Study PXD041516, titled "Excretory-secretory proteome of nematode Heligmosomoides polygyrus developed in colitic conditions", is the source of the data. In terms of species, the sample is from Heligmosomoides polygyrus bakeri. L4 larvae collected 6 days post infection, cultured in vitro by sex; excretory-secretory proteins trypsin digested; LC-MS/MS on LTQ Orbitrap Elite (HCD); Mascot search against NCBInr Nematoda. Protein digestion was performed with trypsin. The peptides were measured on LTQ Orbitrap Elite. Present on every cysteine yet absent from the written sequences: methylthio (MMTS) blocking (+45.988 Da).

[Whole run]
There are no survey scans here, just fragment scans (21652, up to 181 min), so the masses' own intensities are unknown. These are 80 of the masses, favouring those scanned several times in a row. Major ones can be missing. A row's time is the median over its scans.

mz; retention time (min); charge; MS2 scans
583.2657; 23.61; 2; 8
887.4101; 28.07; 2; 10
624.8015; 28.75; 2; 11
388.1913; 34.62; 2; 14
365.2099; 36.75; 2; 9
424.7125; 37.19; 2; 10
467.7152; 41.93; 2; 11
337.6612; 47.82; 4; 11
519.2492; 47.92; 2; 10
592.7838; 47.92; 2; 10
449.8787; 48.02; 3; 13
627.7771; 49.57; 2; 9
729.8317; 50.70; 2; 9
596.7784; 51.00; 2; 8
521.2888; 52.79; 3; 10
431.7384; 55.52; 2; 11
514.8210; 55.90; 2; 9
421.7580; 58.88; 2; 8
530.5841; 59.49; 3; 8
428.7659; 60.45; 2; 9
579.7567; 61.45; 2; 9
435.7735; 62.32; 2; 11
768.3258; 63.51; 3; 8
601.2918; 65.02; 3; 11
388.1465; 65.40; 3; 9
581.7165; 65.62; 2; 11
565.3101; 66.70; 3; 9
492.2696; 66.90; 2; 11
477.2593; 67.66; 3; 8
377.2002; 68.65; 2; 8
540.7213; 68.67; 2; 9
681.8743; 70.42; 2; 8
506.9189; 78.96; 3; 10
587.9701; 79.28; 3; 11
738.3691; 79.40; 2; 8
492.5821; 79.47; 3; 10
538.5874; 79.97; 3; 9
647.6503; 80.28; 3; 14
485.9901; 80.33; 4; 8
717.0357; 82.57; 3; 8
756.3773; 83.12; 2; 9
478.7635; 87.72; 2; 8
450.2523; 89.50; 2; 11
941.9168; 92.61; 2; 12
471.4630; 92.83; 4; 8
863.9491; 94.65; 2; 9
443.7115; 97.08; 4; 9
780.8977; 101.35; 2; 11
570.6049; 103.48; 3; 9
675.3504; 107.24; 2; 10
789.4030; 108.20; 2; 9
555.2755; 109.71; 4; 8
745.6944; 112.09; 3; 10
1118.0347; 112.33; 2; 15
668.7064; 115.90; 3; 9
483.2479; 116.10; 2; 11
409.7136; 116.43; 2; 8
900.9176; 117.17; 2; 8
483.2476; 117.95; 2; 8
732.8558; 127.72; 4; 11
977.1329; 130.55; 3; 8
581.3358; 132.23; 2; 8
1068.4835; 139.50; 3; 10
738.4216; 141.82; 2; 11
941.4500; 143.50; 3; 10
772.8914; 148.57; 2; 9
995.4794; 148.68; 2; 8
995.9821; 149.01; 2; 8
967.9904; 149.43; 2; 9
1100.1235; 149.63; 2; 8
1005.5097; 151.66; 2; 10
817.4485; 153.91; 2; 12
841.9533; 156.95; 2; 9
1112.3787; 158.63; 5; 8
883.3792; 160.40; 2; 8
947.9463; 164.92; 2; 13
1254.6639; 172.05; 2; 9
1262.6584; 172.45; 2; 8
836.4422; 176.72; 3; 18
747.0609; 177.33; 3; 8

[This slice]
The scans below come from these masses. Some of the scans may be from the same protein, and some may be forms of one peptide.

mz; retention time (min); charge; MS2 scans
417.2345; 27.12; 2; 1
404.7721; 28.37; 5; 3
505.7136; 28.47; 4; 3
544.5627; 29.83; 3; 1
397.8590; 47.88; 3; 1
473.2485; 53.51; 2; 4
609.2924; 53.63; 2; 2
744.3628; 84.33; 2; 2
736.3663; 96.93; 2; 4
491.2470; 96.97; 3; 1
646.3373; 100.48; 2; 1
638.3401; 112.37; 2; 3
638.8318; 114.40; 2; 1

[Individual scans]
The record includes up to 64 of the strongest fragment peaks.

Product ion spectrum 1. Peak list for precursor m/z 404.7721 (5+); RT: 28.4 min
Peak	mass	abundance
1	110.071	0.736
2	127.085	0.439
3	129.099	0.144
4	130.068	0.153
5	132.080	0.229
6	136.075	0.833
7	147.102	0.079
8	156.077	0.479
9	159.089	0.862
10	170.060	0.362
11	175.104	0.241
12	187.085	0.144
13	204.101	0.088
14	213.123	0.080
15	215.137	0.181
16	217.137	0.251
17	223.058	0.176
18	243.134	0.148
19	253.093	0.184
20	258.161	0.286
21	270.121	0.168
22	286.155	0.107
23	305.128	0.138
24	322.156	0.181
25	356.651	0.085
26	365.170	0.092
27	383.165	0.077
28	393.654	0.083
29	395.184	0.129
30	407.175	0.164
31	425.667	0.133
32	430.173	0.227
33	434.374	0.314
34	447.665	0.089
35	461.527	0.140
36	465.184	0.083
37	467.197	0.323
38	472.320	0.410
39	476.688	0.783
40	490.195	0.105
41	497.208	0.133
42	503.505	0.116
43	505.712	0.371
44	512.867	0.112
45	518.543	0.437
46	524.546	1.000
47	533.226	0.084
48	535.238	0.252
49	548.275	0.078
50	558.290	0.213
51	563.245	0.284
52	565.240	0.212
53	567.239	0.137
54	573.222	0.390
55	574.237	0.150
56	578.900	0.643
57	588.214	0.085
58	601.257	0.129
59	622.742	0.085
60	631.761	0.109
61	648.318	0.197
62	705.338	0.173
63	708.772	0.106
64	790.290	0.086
Proposed peptides:
* VWYGDHDHSGHQGHHNH (confident)
Protein: F-BAR domain-containing protein (HPBE_LOCUS9834, A0A3P7ZEG5)
Fragment matches: 110.071 is immonium H; 136.075 is immonium Y; 156.077 is y1; 159.089 is immonium W; 253.093 is y2-NH3; 258.161 is a2; 270.121 is y2; 286.155 is b2; 356.651 is y6-NH3^2; 383.165 is y10^3; 407.175 is y3; 467.197 is y12^3; 497.208 is y9-NH3^2; 505.712 is b8^2; 524.546 is y14^3; 565.240 is y10-H2O^2; 578.900 is y15^3; 601.257 is y5; 631.761 is y11^2

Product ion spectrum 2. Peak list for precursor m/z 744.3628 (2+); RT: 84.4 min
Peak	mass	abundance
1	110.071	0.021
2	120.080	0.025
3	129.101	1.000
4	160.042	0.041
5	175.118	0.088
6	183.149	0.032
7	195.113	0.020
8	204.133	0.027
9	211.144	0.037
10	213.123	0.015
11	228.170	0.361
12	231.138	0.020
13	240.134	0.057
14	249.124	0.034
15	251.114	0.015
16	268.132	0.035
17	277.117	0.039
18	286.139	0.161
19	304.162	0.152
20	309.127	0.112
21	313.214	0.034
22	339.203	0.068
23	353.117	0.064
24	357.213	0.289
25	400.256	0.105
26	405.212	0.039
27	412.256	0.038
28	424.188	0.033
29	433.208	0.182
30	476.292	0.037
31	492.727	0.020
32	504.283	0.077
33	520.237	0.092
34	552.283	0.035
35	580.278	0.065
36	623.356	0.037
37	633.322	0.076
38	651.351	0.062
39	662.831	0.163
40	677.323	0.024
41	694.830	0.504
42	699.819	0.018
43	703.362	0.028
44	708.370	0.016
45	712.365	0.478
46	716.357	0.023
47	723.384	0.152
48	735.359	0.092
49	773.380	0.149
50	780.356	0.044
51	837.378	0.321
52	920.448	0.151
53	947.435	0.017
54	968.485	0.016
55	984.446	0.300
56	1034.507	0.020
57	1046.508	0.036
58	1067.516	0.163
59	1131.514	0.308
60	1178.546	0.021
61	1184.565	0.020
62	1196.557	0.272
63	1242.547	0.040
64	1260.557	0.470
Proposed peptides:
* VKEFFGM[+15.9949]LSEER (confident)
Protein: F-BAR domain-containing protein (HPBE_LOCUS9834, A0A3P7ZEG5)
Fragment matches: 120.080 is immonium F; 175.118 is y1; 211.144 is b2-NH3; 228.170 is b2; 249.124 is int. EF-CO; 277.117 is int. EF; 304.162 is y2; 339.203 is b3-H2O; 357.213 is b3; 405.212 is int. KEF; 424.188 is int. EFF; 433.208 is y3; 492.727 is y8^2; 504.283 is b4; 520.237 is y4; 552.283 is int. KEFF; 623.356 is a5; 633.322 is y5; 651.351 is b5; 662.831 is y11-CH4SO^2; 694.830 is y11^2; 708.370 is b6; 712.365 is p-CH4SO^2; 716.357 is y6-CH4SO; 735.359 is p-H2O^2; 773.380 is y7-CH4SO; 780.356 is y6; 837.378 is y7; 920.448 is y8-CH4SO; 968.485 is b8; 984.446 is y8; 1067.516 is y9-CH4SO; 1131.514 is y9; 1184.565 is b10; 1196.557 is y10-CH4SO; 1242.547 is y10-H2O; 1260.557 is y10

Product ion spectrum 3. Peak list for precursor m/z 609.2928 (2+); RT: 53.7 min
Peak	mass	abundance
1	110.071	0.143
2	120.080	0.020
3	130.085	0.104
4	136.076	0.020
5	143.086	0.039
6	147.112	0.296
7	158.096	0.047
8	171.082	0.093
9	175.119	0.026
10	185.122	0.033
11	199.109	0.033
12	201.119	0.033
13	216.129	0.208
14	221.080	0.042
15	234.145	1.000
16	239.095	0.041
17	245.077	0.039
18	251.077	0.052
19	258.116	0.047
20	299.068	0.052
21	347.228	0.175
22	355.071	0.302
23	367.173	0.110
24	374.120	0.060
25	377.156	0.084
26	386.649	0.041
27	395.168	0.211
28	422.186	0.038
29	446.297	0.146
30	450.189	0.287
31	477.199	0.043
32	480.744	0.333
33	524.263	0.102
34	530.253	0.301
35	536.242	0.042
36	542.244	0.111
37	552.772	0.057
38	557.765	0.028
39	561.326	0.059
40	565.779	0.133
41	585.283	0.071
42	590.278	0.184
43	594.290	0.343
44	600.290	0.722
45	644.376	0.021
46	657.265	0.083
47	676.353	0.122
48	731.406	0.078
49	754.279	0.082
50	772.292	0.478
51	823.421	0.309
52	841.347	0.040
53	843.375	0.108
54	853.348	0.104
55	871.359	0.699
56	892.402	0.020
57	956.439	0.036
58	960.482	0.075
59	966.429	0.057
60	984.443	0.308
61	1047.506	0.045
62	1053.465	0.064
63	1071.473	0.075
Proposed peptides:
* [+26.0157]-SGSHFDDVISK (probable)
Protein: F-BAR domain-containing protein (HPBE_LOCUS9834, A0A3P7ZEG5)
Fragment matches: 110.071 is immonium H; 120.080 is immonium F; 130.085 is y1-NH3; 147.112 is y1; 234.145 is y2; 347.228 is y3; 367.173 is a4; 377.156 is b4-H2O; 386.649 is b7^2; 395.168 is b4; 446.297 is y4; 477.199 is int. FDDV; 480.744 is y8^2; 524.263 is y9^2; 536.242 is b10^2; 552.772 is y10^2; 561.326 is y5; 600.290 is p-H2O^2; 657.265 is b6; 676.353 is y6; 754.279 is b7-H2O; 772.292 is b7; 823.421 is y7; 853.348 is b8-H2O; 871.359 is b8; 960.482 is y8; 966.429 is b9-H2O; 984.443 is b9; 1047.506 is y9; 1053.465 is b10-H2O; 1071.473 is b10

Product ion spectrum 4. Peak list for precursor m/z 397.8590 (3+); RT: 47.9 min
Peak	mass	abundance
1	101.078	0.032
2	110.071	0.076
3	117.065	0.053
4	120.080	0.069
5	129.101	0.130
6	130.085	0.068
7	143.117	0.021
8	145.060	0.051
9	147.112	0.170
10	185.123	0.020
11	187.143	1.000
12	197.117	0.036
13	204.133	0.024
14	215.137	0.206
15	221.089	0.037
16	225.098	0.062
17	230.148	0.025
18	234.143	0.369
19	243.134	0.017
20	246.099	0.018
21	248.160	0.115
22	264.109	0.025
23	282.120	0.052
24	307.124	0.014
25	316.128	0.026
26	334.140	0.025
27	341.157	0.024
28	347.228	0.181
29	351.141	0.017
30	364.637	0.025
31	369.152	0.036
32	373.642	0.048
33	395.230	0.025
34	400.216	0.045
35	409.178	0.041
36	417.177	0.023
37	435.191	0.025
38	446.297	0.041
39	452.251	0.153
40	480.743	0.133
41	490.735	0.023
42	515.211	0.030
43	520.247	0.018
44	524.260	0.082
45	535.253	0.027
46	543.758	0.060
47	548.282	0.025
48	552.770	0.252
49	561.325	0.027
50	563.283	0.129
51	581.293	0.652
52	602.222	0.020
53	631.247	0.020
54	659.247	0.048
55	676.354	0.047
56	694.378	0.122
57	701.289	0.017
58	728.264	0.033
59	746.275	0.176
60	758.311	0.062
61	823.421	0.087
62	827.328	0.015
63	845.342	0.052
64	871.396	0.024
Relative to scan 3, the neutral mass is about 26.02 Da lighter. The peaks in common include that scan's y3, y4, y5, y6, y7, y8^2, y9^2 and y10^2. Moved by the same mass, divided by the ion's charge: that scan's b4 to 369.152, b6 to 631.247, b7 to 746.275, b7^2 to 373.642, b8 to 845.342.
Proposed peptides:
* SGSHFDDVISK (confident)
Protein: F-BAR domain-containing protein (HPBE_LOCUS9834, A0A3P7ZEG5)
Fragment matches: 110.071 is immonium H; 117.065 is a2; 120.080 is immonium F; 129.101 is y1-H2O; 130.085 is y1-NH3; 145.060 is b2; 147.112 is y1; 215.137 is y4-NH3^2; 225.098 is int. SH; 234.143 is y2; 264.109 is int. GSH-H2O; 282.120 is int. GSH; 307.124 is b6-H2O^2; 316.128 is b6^2; 341.157 is a4; 347.228 is y3; 351.141 is b4-H2O; 364.637 is b7-H2O^2; 369.152 is b4; 373.642 is b7^2; 446.297 is y4; 480.743 is y8^2; 524.260 is y9^2; 543.758 is y10-H2O^2; 552.770 is y10^2; 561.325 is y5; 631.247 is b6; 676.354 is y6; 728.264 is b7-H2O; 746.275 is b7; 823.421 is y7; 827.328 is b8-H2O; 845.342 is b8

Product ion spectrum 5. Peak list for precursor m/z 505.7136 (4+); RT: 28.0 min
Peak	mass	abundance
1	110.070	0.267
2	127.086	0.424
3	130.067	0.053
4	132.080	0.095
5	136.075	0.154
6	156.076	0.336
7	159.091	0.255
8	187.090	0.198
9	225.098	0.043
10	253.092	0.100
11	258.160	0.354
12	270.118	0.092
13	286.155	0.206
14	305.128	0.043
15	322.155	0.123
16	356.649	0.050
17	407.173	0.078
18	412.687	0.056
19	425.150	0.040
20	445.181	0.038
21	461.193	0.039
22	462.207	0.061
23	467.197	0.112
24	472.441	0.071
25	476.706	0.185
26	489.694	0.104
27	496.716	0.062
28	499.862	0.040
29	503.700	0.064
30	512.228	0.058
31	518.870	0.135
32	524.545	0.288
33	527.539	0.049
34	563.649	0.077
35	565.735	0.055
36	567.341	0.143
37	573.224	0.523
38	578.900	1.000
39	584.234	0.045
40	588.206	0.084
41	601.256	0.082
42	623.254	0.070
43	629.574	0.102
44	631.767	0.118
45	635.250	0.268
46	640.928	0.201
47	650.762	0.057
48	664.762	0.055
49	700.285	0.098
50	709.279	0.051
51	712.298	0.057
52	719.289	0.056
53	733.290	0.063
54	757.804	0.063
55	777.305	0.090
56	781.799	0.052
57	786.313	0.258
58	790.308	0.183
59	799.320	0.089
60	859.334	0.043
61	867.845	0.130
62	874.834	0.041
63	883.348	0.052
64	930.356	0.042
Same neutral mass as scan 1, at another charge and at about the same time. Recurring here: that scan's y1, y2, y3, y5, y11^2, y12^3, y14^3 and y15^3.
Proposed peptides:
* VWYGDHDHSGHQGHHNH (confident)
Protein: F-BAR domain-containing protein (HPBE_LOCUS9834, A0A3P7ZEG5)
Fragment matches: 110.070 is immonium H; 136.075 is immonium Y; 156.076 is y1; 159.091 is immonium W; 225.098 is int. HS; 253.092 is y2-NH3; 258.160 is a2; 270.118 is y2; 286.155 is b2; 356.649 is y6-NH3^2; 407.173 is y3; 462.207 is y8^2; 467.197 is y12^3; 496.716 is y9-H2O^2; 524.545 is y14^3; 565.735 is y10-NH3^2; 578.900 is y15^3; 584.234 is b15^3; 601.256 is y5; 623.254 is y11-NH3^2; 631.767 is y11^2; 640.928 is y16^3; 700.285 is y12^2; 712.298 is y6-NH3; 757.804 is y13^2; 777.305 is y14-H2O^2; 786.313 is y14^2; 859.334 is y15-NH3^2; 867.845 is y15^2

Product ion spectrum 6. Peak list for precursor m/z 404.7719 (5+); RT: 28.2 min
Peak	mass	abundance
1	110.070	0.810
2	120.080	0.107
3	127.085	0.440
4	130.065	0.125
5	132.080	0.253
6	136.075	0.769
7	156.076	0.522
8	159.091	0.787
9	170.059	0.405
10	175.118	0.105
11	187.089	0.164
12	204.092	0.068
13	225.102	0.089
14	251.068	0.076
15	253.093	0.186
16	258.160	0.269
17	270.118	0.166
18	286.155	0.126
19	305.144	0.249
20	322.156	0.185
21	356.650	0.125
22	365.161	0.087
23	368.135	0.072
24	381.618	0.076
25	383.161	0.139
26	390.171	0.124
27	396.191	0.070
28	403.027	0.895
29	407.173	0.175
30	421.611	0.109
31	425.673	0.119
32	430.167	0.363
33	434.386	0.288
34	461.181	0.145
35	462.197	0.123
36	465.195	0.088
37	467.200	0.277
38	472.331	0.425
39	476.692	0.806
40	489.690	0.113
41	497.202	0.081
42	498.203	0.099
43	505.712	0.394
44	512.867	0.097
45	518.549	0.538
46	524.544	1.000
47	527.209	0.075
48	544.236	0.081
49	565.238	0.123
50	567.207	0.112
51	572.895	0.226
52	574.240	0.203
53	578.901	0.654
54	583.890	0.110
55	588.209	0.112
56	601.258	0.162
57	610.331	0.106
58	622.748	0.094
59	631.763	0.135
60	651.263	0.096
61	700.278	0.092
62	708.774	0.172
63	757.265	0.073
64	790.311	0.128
Same precursor as scan 1 and at about the same time. Shared peaks include that scan's y2, y3, y5, y10^3, y11^2, y12^3, y14^3 and y15^3.
Proposed peptides:
* VWYGDHDHSGHQGHHNH (confident)
Protein: F-BAR domain-containing protein (HPBE_LOCUS9834, A0A3P7ZEG5)
Fragment matches: 110.070 is immonium H; 136.075 is immonium Y; 156.076 is y1; 159.091 is immonium W; 204.092 is y3^2; 253.093 is y2-NH3; 258.160 is a2; 270.118 is y2; 286.155 is b2; 356.650 is y6-NH3^2; 365.161 is y6^2; 383.161 is y10^3; 407.173 is y3; 462.197 is y8^2; 467.200 is y12^3; 497.202 is y9-NH3^2; 505.712 is b8^2; 524.544 is y14^3; 527.209 is y4-NH3; 544.236 is y4; 565.238 is y10-H2O^2; 574.240 is y10^2; 578.901 is y15^3; 601.258 is y5; 622.748 is y11-H2O^2; 631.763 is y11^2; 700.278 is y12^2

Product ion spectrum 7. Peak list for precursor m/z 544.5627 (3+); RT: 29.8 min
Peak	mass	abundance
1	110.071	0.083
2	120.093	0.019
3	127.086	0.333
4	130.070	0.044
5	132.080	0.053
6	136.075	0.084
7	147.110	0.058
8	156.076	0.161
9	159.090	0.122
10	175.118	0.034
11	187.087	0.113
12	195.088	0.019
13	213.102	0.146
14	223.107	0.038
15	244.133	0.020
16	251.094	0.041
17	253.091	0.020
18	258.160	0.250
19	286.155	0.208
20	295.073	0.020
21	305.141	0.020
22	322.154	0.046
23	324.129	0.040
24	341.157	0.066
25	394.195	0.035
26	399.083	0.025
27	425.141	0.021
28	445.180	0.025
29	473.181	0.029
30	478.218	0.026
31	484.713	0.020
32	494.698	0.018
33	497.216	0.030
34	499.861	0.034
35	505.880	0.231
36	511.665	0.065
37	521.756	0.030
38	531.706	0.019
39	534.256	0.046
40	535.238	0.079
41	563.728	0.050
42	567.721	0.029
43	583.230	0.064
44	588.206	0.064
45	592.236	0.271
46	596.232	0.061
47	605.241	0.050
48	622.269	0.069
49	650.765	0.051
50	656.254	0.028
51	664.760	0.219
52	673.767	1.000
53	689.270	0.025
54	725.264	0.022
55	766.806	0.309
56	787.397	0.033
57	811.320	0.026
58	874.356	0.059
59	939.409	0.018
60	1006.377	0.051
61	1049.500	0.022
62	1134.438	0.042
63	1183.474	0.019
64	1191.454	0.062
Against scan 6, the neutral mass is about 388.16 Da lighter. The peaks in common include that scan's b2 and y1. Moved by the same mass: that scan's y5 to 213.102 (y2 here).
Proposed peptides:
* VWYGDHDHSGHQGH (confident)
Protein: F-BAR domain-containing protein (HPBE_LOCUS9834, A0A3P7ZEG5)
Fragment matches: 110.071 is immonium H; 136.075 is immonium Y; 156.076 is y1; 159.090 is immonium W; 195.088 is y2-H2O; 213.102 is y2; 253.091 is int. DH; 258.160 is a2; 286.155 is b2; 324.129 is y3-NH3; 341.157 is y3; 425.141 is int. GDHD; 473.181 is int. YGDH; 478.218 is y4; 535.238 is y5; 563.728 is y10^2; 583.230 is y11-H2O^2; 592.236 is y11^2; 605.241 is y6-NH3; 622.269 is y6; 664.760 is y12-H2O^2; 673.767 is y12^2; 766.806 is y13^2; 874.356 is y8

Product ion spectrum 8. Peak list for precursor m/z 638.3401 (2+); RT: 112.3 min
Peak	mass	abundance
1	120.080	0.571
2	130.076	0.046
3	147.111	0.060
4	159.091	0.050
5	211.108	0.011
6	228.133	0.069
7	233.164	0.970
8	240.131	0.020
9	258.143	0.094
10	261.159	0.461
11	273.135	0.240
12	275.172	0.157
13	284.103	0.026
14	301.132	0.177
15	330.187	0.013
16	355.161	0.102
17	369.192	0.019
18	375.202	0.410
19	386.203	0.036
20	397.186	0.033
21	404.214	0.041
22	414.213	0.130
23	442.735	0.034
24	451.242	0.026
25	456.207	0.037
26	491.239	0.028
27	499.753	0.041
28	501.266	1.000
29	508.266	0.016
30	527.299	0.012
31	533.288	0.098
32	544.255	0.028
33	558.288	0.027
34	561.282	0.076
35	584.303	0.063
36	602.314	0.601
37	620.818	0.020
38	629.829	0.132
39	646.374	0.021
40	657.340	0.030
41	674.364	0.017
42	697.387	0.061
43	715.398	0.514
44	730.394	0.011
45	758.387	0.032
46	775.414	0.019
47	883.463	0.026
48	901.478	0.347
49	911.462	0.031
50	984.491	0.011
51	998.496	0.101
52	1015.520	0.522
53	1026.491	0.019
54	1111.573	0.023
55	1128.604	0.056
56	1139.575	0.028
Proposed peptides:
* FLNWLTPEQK (confident)
Protein: F-BAR domain-containing protein (HPBE_LOCUS9834, A0A3P7ZEG5)
Fragment matches: 120.080 is immonium F; 147.111 is y1; 159.091 is immonium W; 228.133 is int. LN; 233.164 is a2; 258.143 is y2-NH3; 261.159 is b2; 273.135 is int. NW-CO; 275.172 is y2; 301.132 is int. NW; 355.161 is int. PEQ; 375.202 is b3; 386.203 is y3-H2O; 404.214 is y3; 414.213 is int. LNW; 451.242 is y7^2; 456.207 is int. TPEQ; 499.753 is y8-NH3^2; 501.266 is y4; 508.266 is y8^2; 527.299 is int. LNWL; 533.288 is a4; 544.255 is b4-NH3; 561.282 is b4; 584.303 is y5-H2O; 602.314 is y5; 629.829 is p-NH3^2; 646.374 is a5; 657.340 is b5-NH3; 674.364 is b5; 697.387 is y6-H2O; 715.398 is y6; 758.387 is b6-NH3; 775.414 is b6; 883.463 is y7-H2O; 901.478 is y7; 984.491 is b8-NH3; 998.496 is y8-NH3; 1015.520 is y8; 1128.604 is y9

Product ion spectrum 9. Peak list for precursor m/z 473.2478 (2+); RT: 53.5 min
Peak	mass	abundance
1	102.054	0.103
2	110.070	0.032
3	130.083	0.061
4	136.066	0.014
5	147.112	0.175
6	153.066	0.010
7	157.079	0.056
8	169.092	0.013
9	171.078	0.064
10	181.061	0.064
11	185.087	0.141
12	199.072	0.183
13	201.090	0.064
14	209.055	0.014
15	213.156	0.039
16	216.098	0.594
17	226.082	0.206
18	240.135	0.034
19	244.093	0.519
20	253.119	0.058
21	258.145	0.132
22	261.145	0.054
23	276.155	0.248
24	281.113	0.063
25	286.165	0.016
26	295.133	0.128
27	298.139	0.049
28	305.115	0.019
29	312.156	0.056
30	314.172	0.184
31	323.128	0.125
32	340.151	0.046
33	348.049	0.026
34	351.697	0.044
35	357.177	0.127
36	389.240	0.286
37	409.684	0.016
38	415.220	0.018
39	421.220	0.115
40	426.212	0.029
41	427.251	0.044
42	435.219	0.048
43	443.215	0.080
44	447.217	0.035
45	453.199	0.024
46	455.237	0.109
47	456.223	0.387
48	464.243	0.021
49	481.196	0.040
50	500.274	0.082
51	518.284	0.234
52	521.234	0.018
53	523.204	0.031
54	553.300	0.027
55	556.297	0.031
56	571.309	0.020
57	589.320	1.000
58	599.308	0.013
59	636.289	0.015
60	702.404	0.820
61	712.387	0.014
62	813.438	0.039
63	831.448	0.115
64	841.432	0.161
Proposed peptides:
* NELAEIEK (confident)
Protein: F-BAR domain-containing protein (HPBE_LOCUS9834, A0A3P7ZEG5)
Fragment matches: 102.054 is immonium E; 147.112 is y1; 216.098 is a2; 226.082 is b2-H2O; 244.093 is b2; 258.145 is y2-H2O; 276.155 is y2; 314.172 is int. ELA; 340.151 is b3-NH3; 357.177 is b3; 389.240 is y3; 443.215 is int. ELAE; 464.243 is p-H2O^2; 500.274 is y4-H2O; 518.284 is y4; 571.309 is y5-H2O; 589.320 is y5; 702.404 is y6; 813.438 is y7-H2O; 831.448 is y7

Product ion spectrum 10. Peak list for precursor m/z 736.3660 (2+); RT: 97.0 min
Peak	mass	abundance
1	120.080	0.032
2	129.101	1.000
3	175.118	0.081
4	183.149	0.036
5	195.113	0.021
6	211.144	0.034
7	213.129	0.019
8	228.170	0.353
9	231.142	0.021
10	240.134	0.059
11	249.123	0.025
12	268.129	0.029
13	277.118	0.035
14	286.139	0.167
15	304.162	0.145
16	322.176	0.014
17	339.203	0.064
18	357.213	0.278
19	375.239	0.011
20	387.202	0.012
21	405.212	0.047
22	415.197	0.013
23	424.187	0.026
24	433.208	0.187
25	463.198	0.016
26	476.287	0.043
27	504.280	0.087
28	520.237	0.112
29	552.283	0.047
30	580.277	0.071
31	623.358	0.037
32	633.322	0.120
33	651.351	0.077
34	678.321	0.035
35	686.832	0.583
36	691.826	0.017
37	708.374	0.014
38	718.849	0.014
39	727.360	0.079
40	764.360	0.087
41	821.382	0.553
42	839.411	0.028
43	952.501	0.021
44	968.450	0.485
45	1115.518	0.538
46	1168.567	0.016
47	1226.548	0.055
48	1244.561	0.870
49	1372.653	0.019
Against scan 2, the neutral mass is about 15.99 Da lighter. The peaks in common include scan 2's b4, b5, b6, y1, y2, y3, y4 and y5. Moved by the same mass: scan 2's b8 to 952.501, b10 to 1168.567, y6 to 764.360, y7 to 821.382, y8 to 968.450.
Proposed peptides:
* VKEFFGMLSEER (confident)
Protein: F-BAR domain-containing protein (HPBE_LOCUS9834, A0A3P7ZEG5)
Fragment matches: 120.080 is immonium F; 175.118 is y1; 211.144 is b2-NH3; 228.170 is b2; 249.123 is int. EF-CO; 277.118 is int. EF; 304.162 is y2; 339.203 is b3-H2O; 357.213 is b3; 387.202 is int. KEF-H2O; 405.212 is int. KEF; 415.197 is y3-H2O; 424.187 is int. EFF; 433.208 is y3; 476.287 is a4; 504.280 is b4; 520.237 is y4; 552.283 is int. KEFF; 623.358 is a5; 633.322 is y5; 651.351 is b5; 678.321 is y11-NH3^2; 686.832 is y11^2; 708.374 is b6; 727.360 is p-H2O^2; 764.360 is y6; 821.382 is y7; 839.411 is b7; 952.501 is b8; 968.450 is y8; 1115.518 is y9; 1168.567 is b10; 1226.548 is y10-H2O; 1244.561 is y10; 1372.653 is y11

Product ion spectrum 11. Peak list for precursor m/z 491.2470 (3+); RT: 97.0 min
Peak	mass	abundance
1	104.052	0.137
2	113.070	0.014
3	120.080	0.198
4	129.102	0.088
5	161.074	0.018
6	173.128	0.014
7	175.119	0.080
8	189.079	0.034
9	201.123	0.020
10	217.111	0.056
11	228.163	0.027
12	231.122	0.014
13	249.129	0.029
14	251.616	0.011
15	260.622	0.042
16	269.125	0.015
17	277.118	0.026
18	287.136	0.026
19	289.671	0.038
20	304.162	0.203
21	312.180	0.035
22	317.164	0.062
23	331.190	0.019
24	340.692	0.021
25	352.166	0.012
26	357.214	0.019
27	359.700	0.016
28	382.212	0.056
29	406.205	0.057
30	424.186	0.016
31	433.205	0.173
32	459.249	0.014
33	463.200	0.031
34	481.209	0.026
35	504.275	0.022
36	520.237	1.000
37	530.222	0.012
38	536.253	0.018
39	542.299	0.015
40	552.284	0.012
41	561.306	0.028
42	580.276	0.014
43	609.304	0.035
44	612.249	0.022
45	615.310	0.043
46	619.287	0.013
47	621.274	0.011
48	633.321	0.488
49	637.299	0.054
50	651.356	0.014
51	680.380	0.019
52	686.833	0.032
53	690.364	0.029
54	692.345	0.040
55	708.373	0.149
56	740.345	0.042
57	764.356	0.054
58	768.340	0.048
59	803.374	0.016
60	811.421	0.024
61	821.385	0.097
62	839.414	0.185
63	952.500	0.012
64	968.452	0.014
The same neutral mass as scan 10, in a different charge state and at about the same time. Recurring here: that scan's y2, y3, y4, y5, y6, y7, y8 and y11^2.
Proposed peptides:
* VKEFFGMLSEER (confident)
Protein: F-BAR domain-containing protein (HPBE_LOCUS9834, A0A3P7ZEG5)
Fragment matches: 104.052 is immonium M; 120.080 is immonium F; 173.128 is int. LS-CO; 175.119 is y1; 201.123 is int. LS; 251.616 is y4-H2O^2; 260.622 is y4^2; 277.118 is int. EF; 287.136 is y2-NH3; 304.162 is y2; 317.164 is y5^2; 352.166 is int. FFG; 357.214 is b3; 424.186 is int. EFF; 433.205 is y3; 481.209 is int. EFFG; 520.237 is y4; 552.284 is int. KEFF; 615.310 is y5-H2O; 633.321 is y5; 651.356 is b5; 680.380 is a6; 686.833 is y11^2; 690.364 is b6-H2O; 708.373 is b6; 764.356 is y6; 803.374 is y7-H2O; 811.421 is a7; 821.385 is y7; 839.414 is b7; 952.500 is b8; 968.452 is y8

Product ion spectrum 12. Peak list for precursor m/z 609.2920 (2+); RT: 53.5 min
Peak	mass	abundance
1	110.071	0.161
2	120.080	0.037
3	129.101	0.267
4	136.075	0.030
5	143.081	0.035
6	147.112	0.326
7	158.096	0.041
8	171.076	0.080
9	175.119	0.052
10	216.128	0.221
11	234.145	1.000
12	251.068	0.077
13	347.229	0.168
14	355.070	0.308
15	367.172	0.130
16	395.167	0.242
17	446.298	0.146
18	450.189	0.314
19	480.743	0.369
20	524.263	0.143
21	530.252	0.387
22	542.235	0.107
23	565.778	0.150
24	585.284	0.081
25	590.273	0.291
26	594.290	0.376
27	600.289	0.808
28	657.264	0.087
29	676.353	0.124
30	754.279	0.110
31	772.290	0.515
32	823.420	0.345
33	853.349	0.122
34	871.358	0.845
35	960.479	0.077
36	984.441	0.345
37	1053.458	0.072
Proposed peptides:
* [+26.0157]-SGSHFDDVISK (possible)
Protein: F-BAR domain-containing protein (HPBE_LOCUS9834, A0A3P7ZEG5), if the peptide is right
Fragment matches: 110.071 is immonium H; 120.080 is immonium F; 129.101 is y1-H2O; 143.081 is a2; 147.112 is y1; 171.076 is b2; 234.145 is y2; 347.229 is y3; 367.172 is a4; 395.167 is b4; 446.298 is y4; 480.743 is y8^2; 524.263 is y9^2; 542.235 is b5; 600.289 is p-H2O^2; 657.264 is b6; 676.353 is y6; 754.279 is b7-H2O; 772.290 is b7; 823.420 is y7; 853.349 is b8-H2O; 871.358 is b8; 960.479 is y8; 984.441 is b9; 1053.458 is b10-H2O

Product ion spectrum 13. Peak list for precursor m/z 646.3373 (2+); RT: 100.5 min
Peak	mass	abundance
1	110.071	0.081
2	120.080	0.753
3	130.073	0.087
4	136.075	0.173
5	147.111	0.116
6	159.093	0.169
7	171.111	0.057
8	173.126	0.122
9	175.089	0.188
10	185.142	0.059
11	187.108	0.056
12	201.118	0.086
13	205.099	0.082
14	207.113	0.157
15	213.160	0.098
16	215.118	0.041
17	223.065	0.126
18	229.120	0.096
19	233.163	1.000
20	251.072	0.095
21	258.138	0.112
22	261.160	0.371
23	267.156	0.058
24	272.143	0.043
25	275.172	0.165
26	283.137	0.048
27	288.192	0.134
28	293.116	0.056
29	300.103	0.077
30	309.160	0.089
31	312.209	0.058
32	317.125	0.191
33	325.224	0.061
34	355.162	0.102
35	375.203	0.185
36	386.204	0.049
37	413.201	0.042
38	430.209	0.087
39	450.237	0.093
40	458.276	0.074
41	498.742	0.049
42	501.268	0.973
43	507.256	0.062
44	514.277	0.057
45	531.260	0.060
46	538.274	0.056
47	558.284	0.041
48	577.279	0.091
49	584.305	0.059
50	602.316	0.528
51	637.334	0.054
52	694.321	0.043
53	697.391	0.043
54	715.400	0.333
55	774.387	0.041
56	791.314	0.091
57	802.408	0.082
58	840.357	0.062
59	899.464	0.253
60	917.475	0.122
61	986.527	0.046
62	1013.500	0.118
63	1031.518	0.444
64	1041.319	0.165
Against scan 8, this peptide measures about 15.99 Da heavier. The peaks in common include scan 8's b2, b3, y1, y2, y4, y5 and y6. Shifted by that mass: scan 8's b4 to 577.279, y7 to 917.475, y8 to 1031.518.
Proposed peptides:
* FLNW[+15.9949]LTPEQK (probable)
Protein: F-BAR domain-containing protein (HPBE_LOCUS9834, A0A3P7ZEG5)
Fragment matches: 120.080 is immonium F; 147.111 is y1; 159.093 is immonium W; 233.163 is a2; 261.160 is b2; 275.172 is y2; 317.125 is int. NW[+15.9949]; 355.162 is int. PEQ; 375.203 is b3; 386.204 is y3-H2O; 430.209 is int. LNW[+15.9949]; 450.237 is y7-H2O^2; 501.268 is y4; 507.256 is y8-H2O^2; 531.260 is int. NW[+15.9949]LT; 577.279 is b4; 584.305 is y5-H2O; 602.316 is y5; 637.334 is p-H2O^2; 697.391 is y6-H2O; 715.400 is y6; 774.387 is b6-NH3; 899.464 is y7-H2O; 917.475 is y7; 1013.500 is y8-H2O; 1031.518 is y8

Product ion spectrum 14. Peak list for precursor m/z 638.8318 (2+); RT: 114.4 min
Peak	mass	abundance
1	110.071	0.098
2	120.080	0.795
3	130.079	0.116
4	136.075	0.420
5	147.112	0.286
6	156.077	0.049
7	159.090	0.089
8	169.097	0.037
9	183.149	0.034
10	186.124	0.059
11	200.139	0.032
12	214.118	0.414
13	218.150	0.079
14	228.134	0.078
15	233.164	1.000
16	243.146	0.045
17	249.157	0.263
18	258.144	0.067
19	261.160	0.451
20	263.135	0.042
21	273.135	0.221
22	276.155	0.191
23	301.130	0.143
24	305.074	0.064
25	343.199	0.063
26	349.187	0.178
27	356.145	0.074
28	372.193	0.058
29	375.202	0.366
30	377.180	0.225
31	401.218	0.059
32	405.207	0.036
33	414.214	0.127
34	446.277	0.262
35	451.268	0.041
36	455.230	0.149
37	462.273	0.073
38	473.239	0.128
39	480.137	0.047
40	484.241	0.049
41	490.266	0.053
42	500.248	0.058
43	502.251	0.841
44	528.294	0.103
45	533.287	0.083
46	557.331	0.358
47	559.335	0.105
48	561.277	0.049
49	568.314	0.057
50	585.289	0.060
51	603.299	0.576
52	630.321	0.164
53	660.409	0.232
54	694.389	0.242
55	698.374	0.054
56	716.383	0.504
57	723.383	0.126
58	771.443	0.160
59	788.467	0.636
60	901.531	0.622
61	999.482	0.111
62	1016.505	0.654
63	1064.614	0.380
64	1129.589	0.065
Relative to scan 8, the neutral mass is about 0.98 Da heavier. Recurring here: that scan's b2, b3, b4 and y1. Shifted by that mass: scan 8's y2 to 276.155, y4 to 502.251, y5 to 603.299, y6 to 716.383, y8 to 1016.505.
Proposed peptides:
* FLNWLTPEQ[+0.9840]K (confident)
Protein: F-BAR domain-containing protein (HPBE_LOCUS9834, A0A3P7ZEG5)
Fragment matches: 120.080 is immonium F; 147.112 is y1; 159.090 is immonium W; 200.139 is int. LN-CO; 228.134 is int. LN; 233.164 is a2; 243.146 is b2-H2O; 258.144 is y2-H2O; 261.160 is b2; 273.135 is int. NW-CO; 276.155 is y2; 301.130 is int. NW; 356.145 is int. PEQ[+0.9840]; 375.202 is b3; 401.218 is int. WLT; 414.214 is int. LNW; 484.241 is y4-H2O; 500.248 is y8-NH3^2; 502.251 is y4; 533.287 is a4; 561.277 is b4; 585.289 is y5-H2O; 603.299 is y5; 630.321 is p-NH3^2; 698.374 is y6-H2O; 716.383 is y6; 999.482 is y8-NH3; 1016.505 is y8; 1129.589 is y9

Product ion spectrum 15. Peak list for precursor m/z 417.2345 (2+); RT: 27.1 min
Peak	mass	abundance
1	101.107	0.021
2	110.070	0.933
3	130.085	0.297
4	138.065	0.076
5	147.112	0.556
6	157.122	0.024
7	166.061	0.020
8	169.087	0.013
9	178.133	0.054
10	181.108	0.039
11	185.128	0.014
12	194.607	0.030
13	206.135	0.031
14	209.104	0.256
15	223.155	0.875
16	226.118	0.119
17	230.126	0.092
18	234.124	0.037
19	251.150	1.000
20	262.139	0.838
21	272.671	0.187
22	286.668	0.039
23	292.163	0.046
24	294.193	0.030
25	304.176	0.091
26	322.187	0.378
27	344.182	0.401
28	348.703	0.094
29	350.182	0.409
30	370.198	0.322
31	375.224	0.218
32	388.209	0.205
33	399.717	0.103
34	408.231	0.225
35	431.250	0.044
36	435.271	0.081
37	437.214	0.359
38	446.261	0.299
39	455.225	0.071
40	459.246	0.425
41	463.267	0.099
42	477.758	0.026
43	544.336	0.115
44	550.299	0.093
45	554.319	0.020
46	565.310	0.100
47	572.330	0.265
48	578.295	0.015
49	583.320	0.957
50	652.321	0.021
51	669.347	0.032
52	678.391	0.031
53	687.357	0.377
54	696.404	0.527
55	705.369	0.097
Proposed peptides:
* HLHAIDK (confident)
Protein: F-BAR domain-containing protein (HPBE_LOCUS9834, A0A3P7ZEG5)
Fragment matches: 101.107 is immonium K; 110.070 is immonium H; 130.085 is y1-NH3; 147.112 is y1; 181.108 is int. HA-CO; 185.128 is int. AI; 209.104 is int. HA; 223.155 is a2; 230.126 is b4^2; 251.150 is b2; 262.139 is y2; 286.668 is b5^2; 292.163 is y5^2; 322.187 is int. LHA; 344.182 is b6^2; 348.703 is y6^2; 370.198 is b3-H2O; 375.224 is y3; 388.209 is b3; 408.231 is p-H2O^2; 431.250 is a4; 435.271 is int. LHAI; 437.214 is int. HAID; 446.261 is y4; 459.246 is b4; 544.336 is a5; 554.319 is b5-H2O; 565.310 is y5-H2O; 572.330 is b5; 583.320 is y5; 669.347 is b6-H2O; 678.391 is y6-H2O; 687.357 is b6; 696.404 is y6

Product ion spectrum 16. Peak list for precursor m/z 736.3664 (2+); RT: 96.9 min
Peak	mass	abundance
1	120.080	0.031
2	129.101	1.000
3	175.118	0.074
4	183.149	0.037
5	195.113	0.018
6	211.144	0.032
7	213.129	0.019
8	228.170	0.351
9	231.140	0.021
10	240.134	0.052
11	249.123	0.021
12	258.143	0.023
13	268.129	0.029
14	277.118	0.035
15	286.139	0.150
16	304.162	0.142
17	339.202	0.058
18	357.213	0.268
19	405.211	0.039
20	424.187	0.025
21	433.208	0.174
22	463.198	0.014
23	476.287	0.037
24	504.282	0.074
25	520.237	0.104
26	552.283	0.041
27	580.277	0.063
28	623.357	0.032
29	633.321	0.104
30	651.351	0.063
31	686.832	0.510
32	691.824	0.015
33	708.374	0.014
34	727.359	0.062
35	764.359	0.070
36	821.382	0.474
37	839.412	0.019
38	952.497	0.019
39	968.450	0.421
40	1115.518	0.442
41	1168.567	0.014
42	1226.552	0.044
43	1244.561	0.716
Same precursor as scan 10 and at about the same time. Recurring here: that scan's y4, y5, y6, y7, y8, y9, y10 and y11^2.
Proposed peptides:
* VKEFFGMLSEER (confident)
Protein: F-BAR domain-containing protein (HPBE_LOCUS9834, A0A3P7ZEG5)
Fragment matches: 120.080 is immonium F; 175.118 is y1; 211.144 is b2-NH3; 228.170 is b2; 240.134 is int. KE-H2O; 249.123 is int. EF-CO; 258.143 is int. KE; 277.118 is int. EF; 304.162 is y2; 339.202 is b3-H2O; 357.213 is b3; 405.211 is int. KEF; 424.187 is int. EFF; 433.208 is y3; 476.287 is a4; 504.282 is b4; 520.237 is y4; 552.283 is int. KEFF; 623.357 is a5; 633.321 is y5; 651.351 is b5; 686.832 is y11^2; 708.374 is b6; 727.359 is p-H2O^2; 764.359 is y6; 821.382 is y7; 839.412 is b7; 952.497 is b8; 968.450 is y8; 1115.518 is y9; 1168.567 is b10; 1226.552 is y10-H2O; 1244.561 is y10

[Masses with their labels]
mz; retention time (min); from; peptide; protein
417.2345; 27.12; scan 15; HLHAIDK; F-BAR domain-containing protein (A0A3P7ZEG5)
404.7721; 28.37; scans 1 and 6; VWYGDHDHSGHQGHHNH; F-BAR domain-containing protein (A0A3P7ZEG5)
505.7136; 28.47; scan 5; VWYGDHDHSGHQGHHNH; F-BAR domain-containing protein (A0A3P7ZEG5)
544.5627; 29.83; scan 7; VWYGDHDHSGHQGH; F-BAR domain-containing protein (A0A3P7ZEG5)
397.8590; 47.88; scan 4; SGSHFDDVISK; F-BAR domain-containing protein (A0A3P7ZEG5)
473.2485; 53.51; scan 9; NELAEIEK; F-BAR domain-containing protein (A0A3P7ZEG5)
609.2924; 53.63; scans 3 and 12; [+26.0157]-SGSHFDDVISK; F-BAR domain-containing protein (A0A3P7ZEG5)
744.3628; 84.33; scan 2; VKEFFGM[+15.9949]LSEER; F-BAR domain-containing protein (A0A3P7ZEG5)
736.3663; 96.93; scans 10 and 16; VKEFFGMLSEER; F-BAR domain-containing protein (A0A3P7ZEG5)
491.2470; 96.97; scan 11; VKEFFGMLSEER; F-BAR domain-containing protein (A0A3P7ZEG5)
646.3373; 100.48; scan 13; FLNW[+15.9949]LTPEQK; F-BAR domain-containing protein (A0A3P7ZEG5)
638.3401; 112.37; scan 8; FLNWLTPEQK; F-BAR domain-containing protein (A0A3P7ZEG5)
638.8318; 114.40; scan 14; FLNWLTPEQ[+0.9840]K; F-BAR domain-containing protein (A0A3P7ZEG5)

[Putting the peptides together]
- Scans 1, 2, 3, 4, 5, 6, 7, 8, 9, 10, 11, 13, 14, 15 and 16: 7 peptides of F-BAR domain-containing protein (HPBE_LOCUS9834, A0A3P7ZEG5). These scans cover residues 391-407 and 418-465 of its 1629 residues. Scan 12 may belong here too.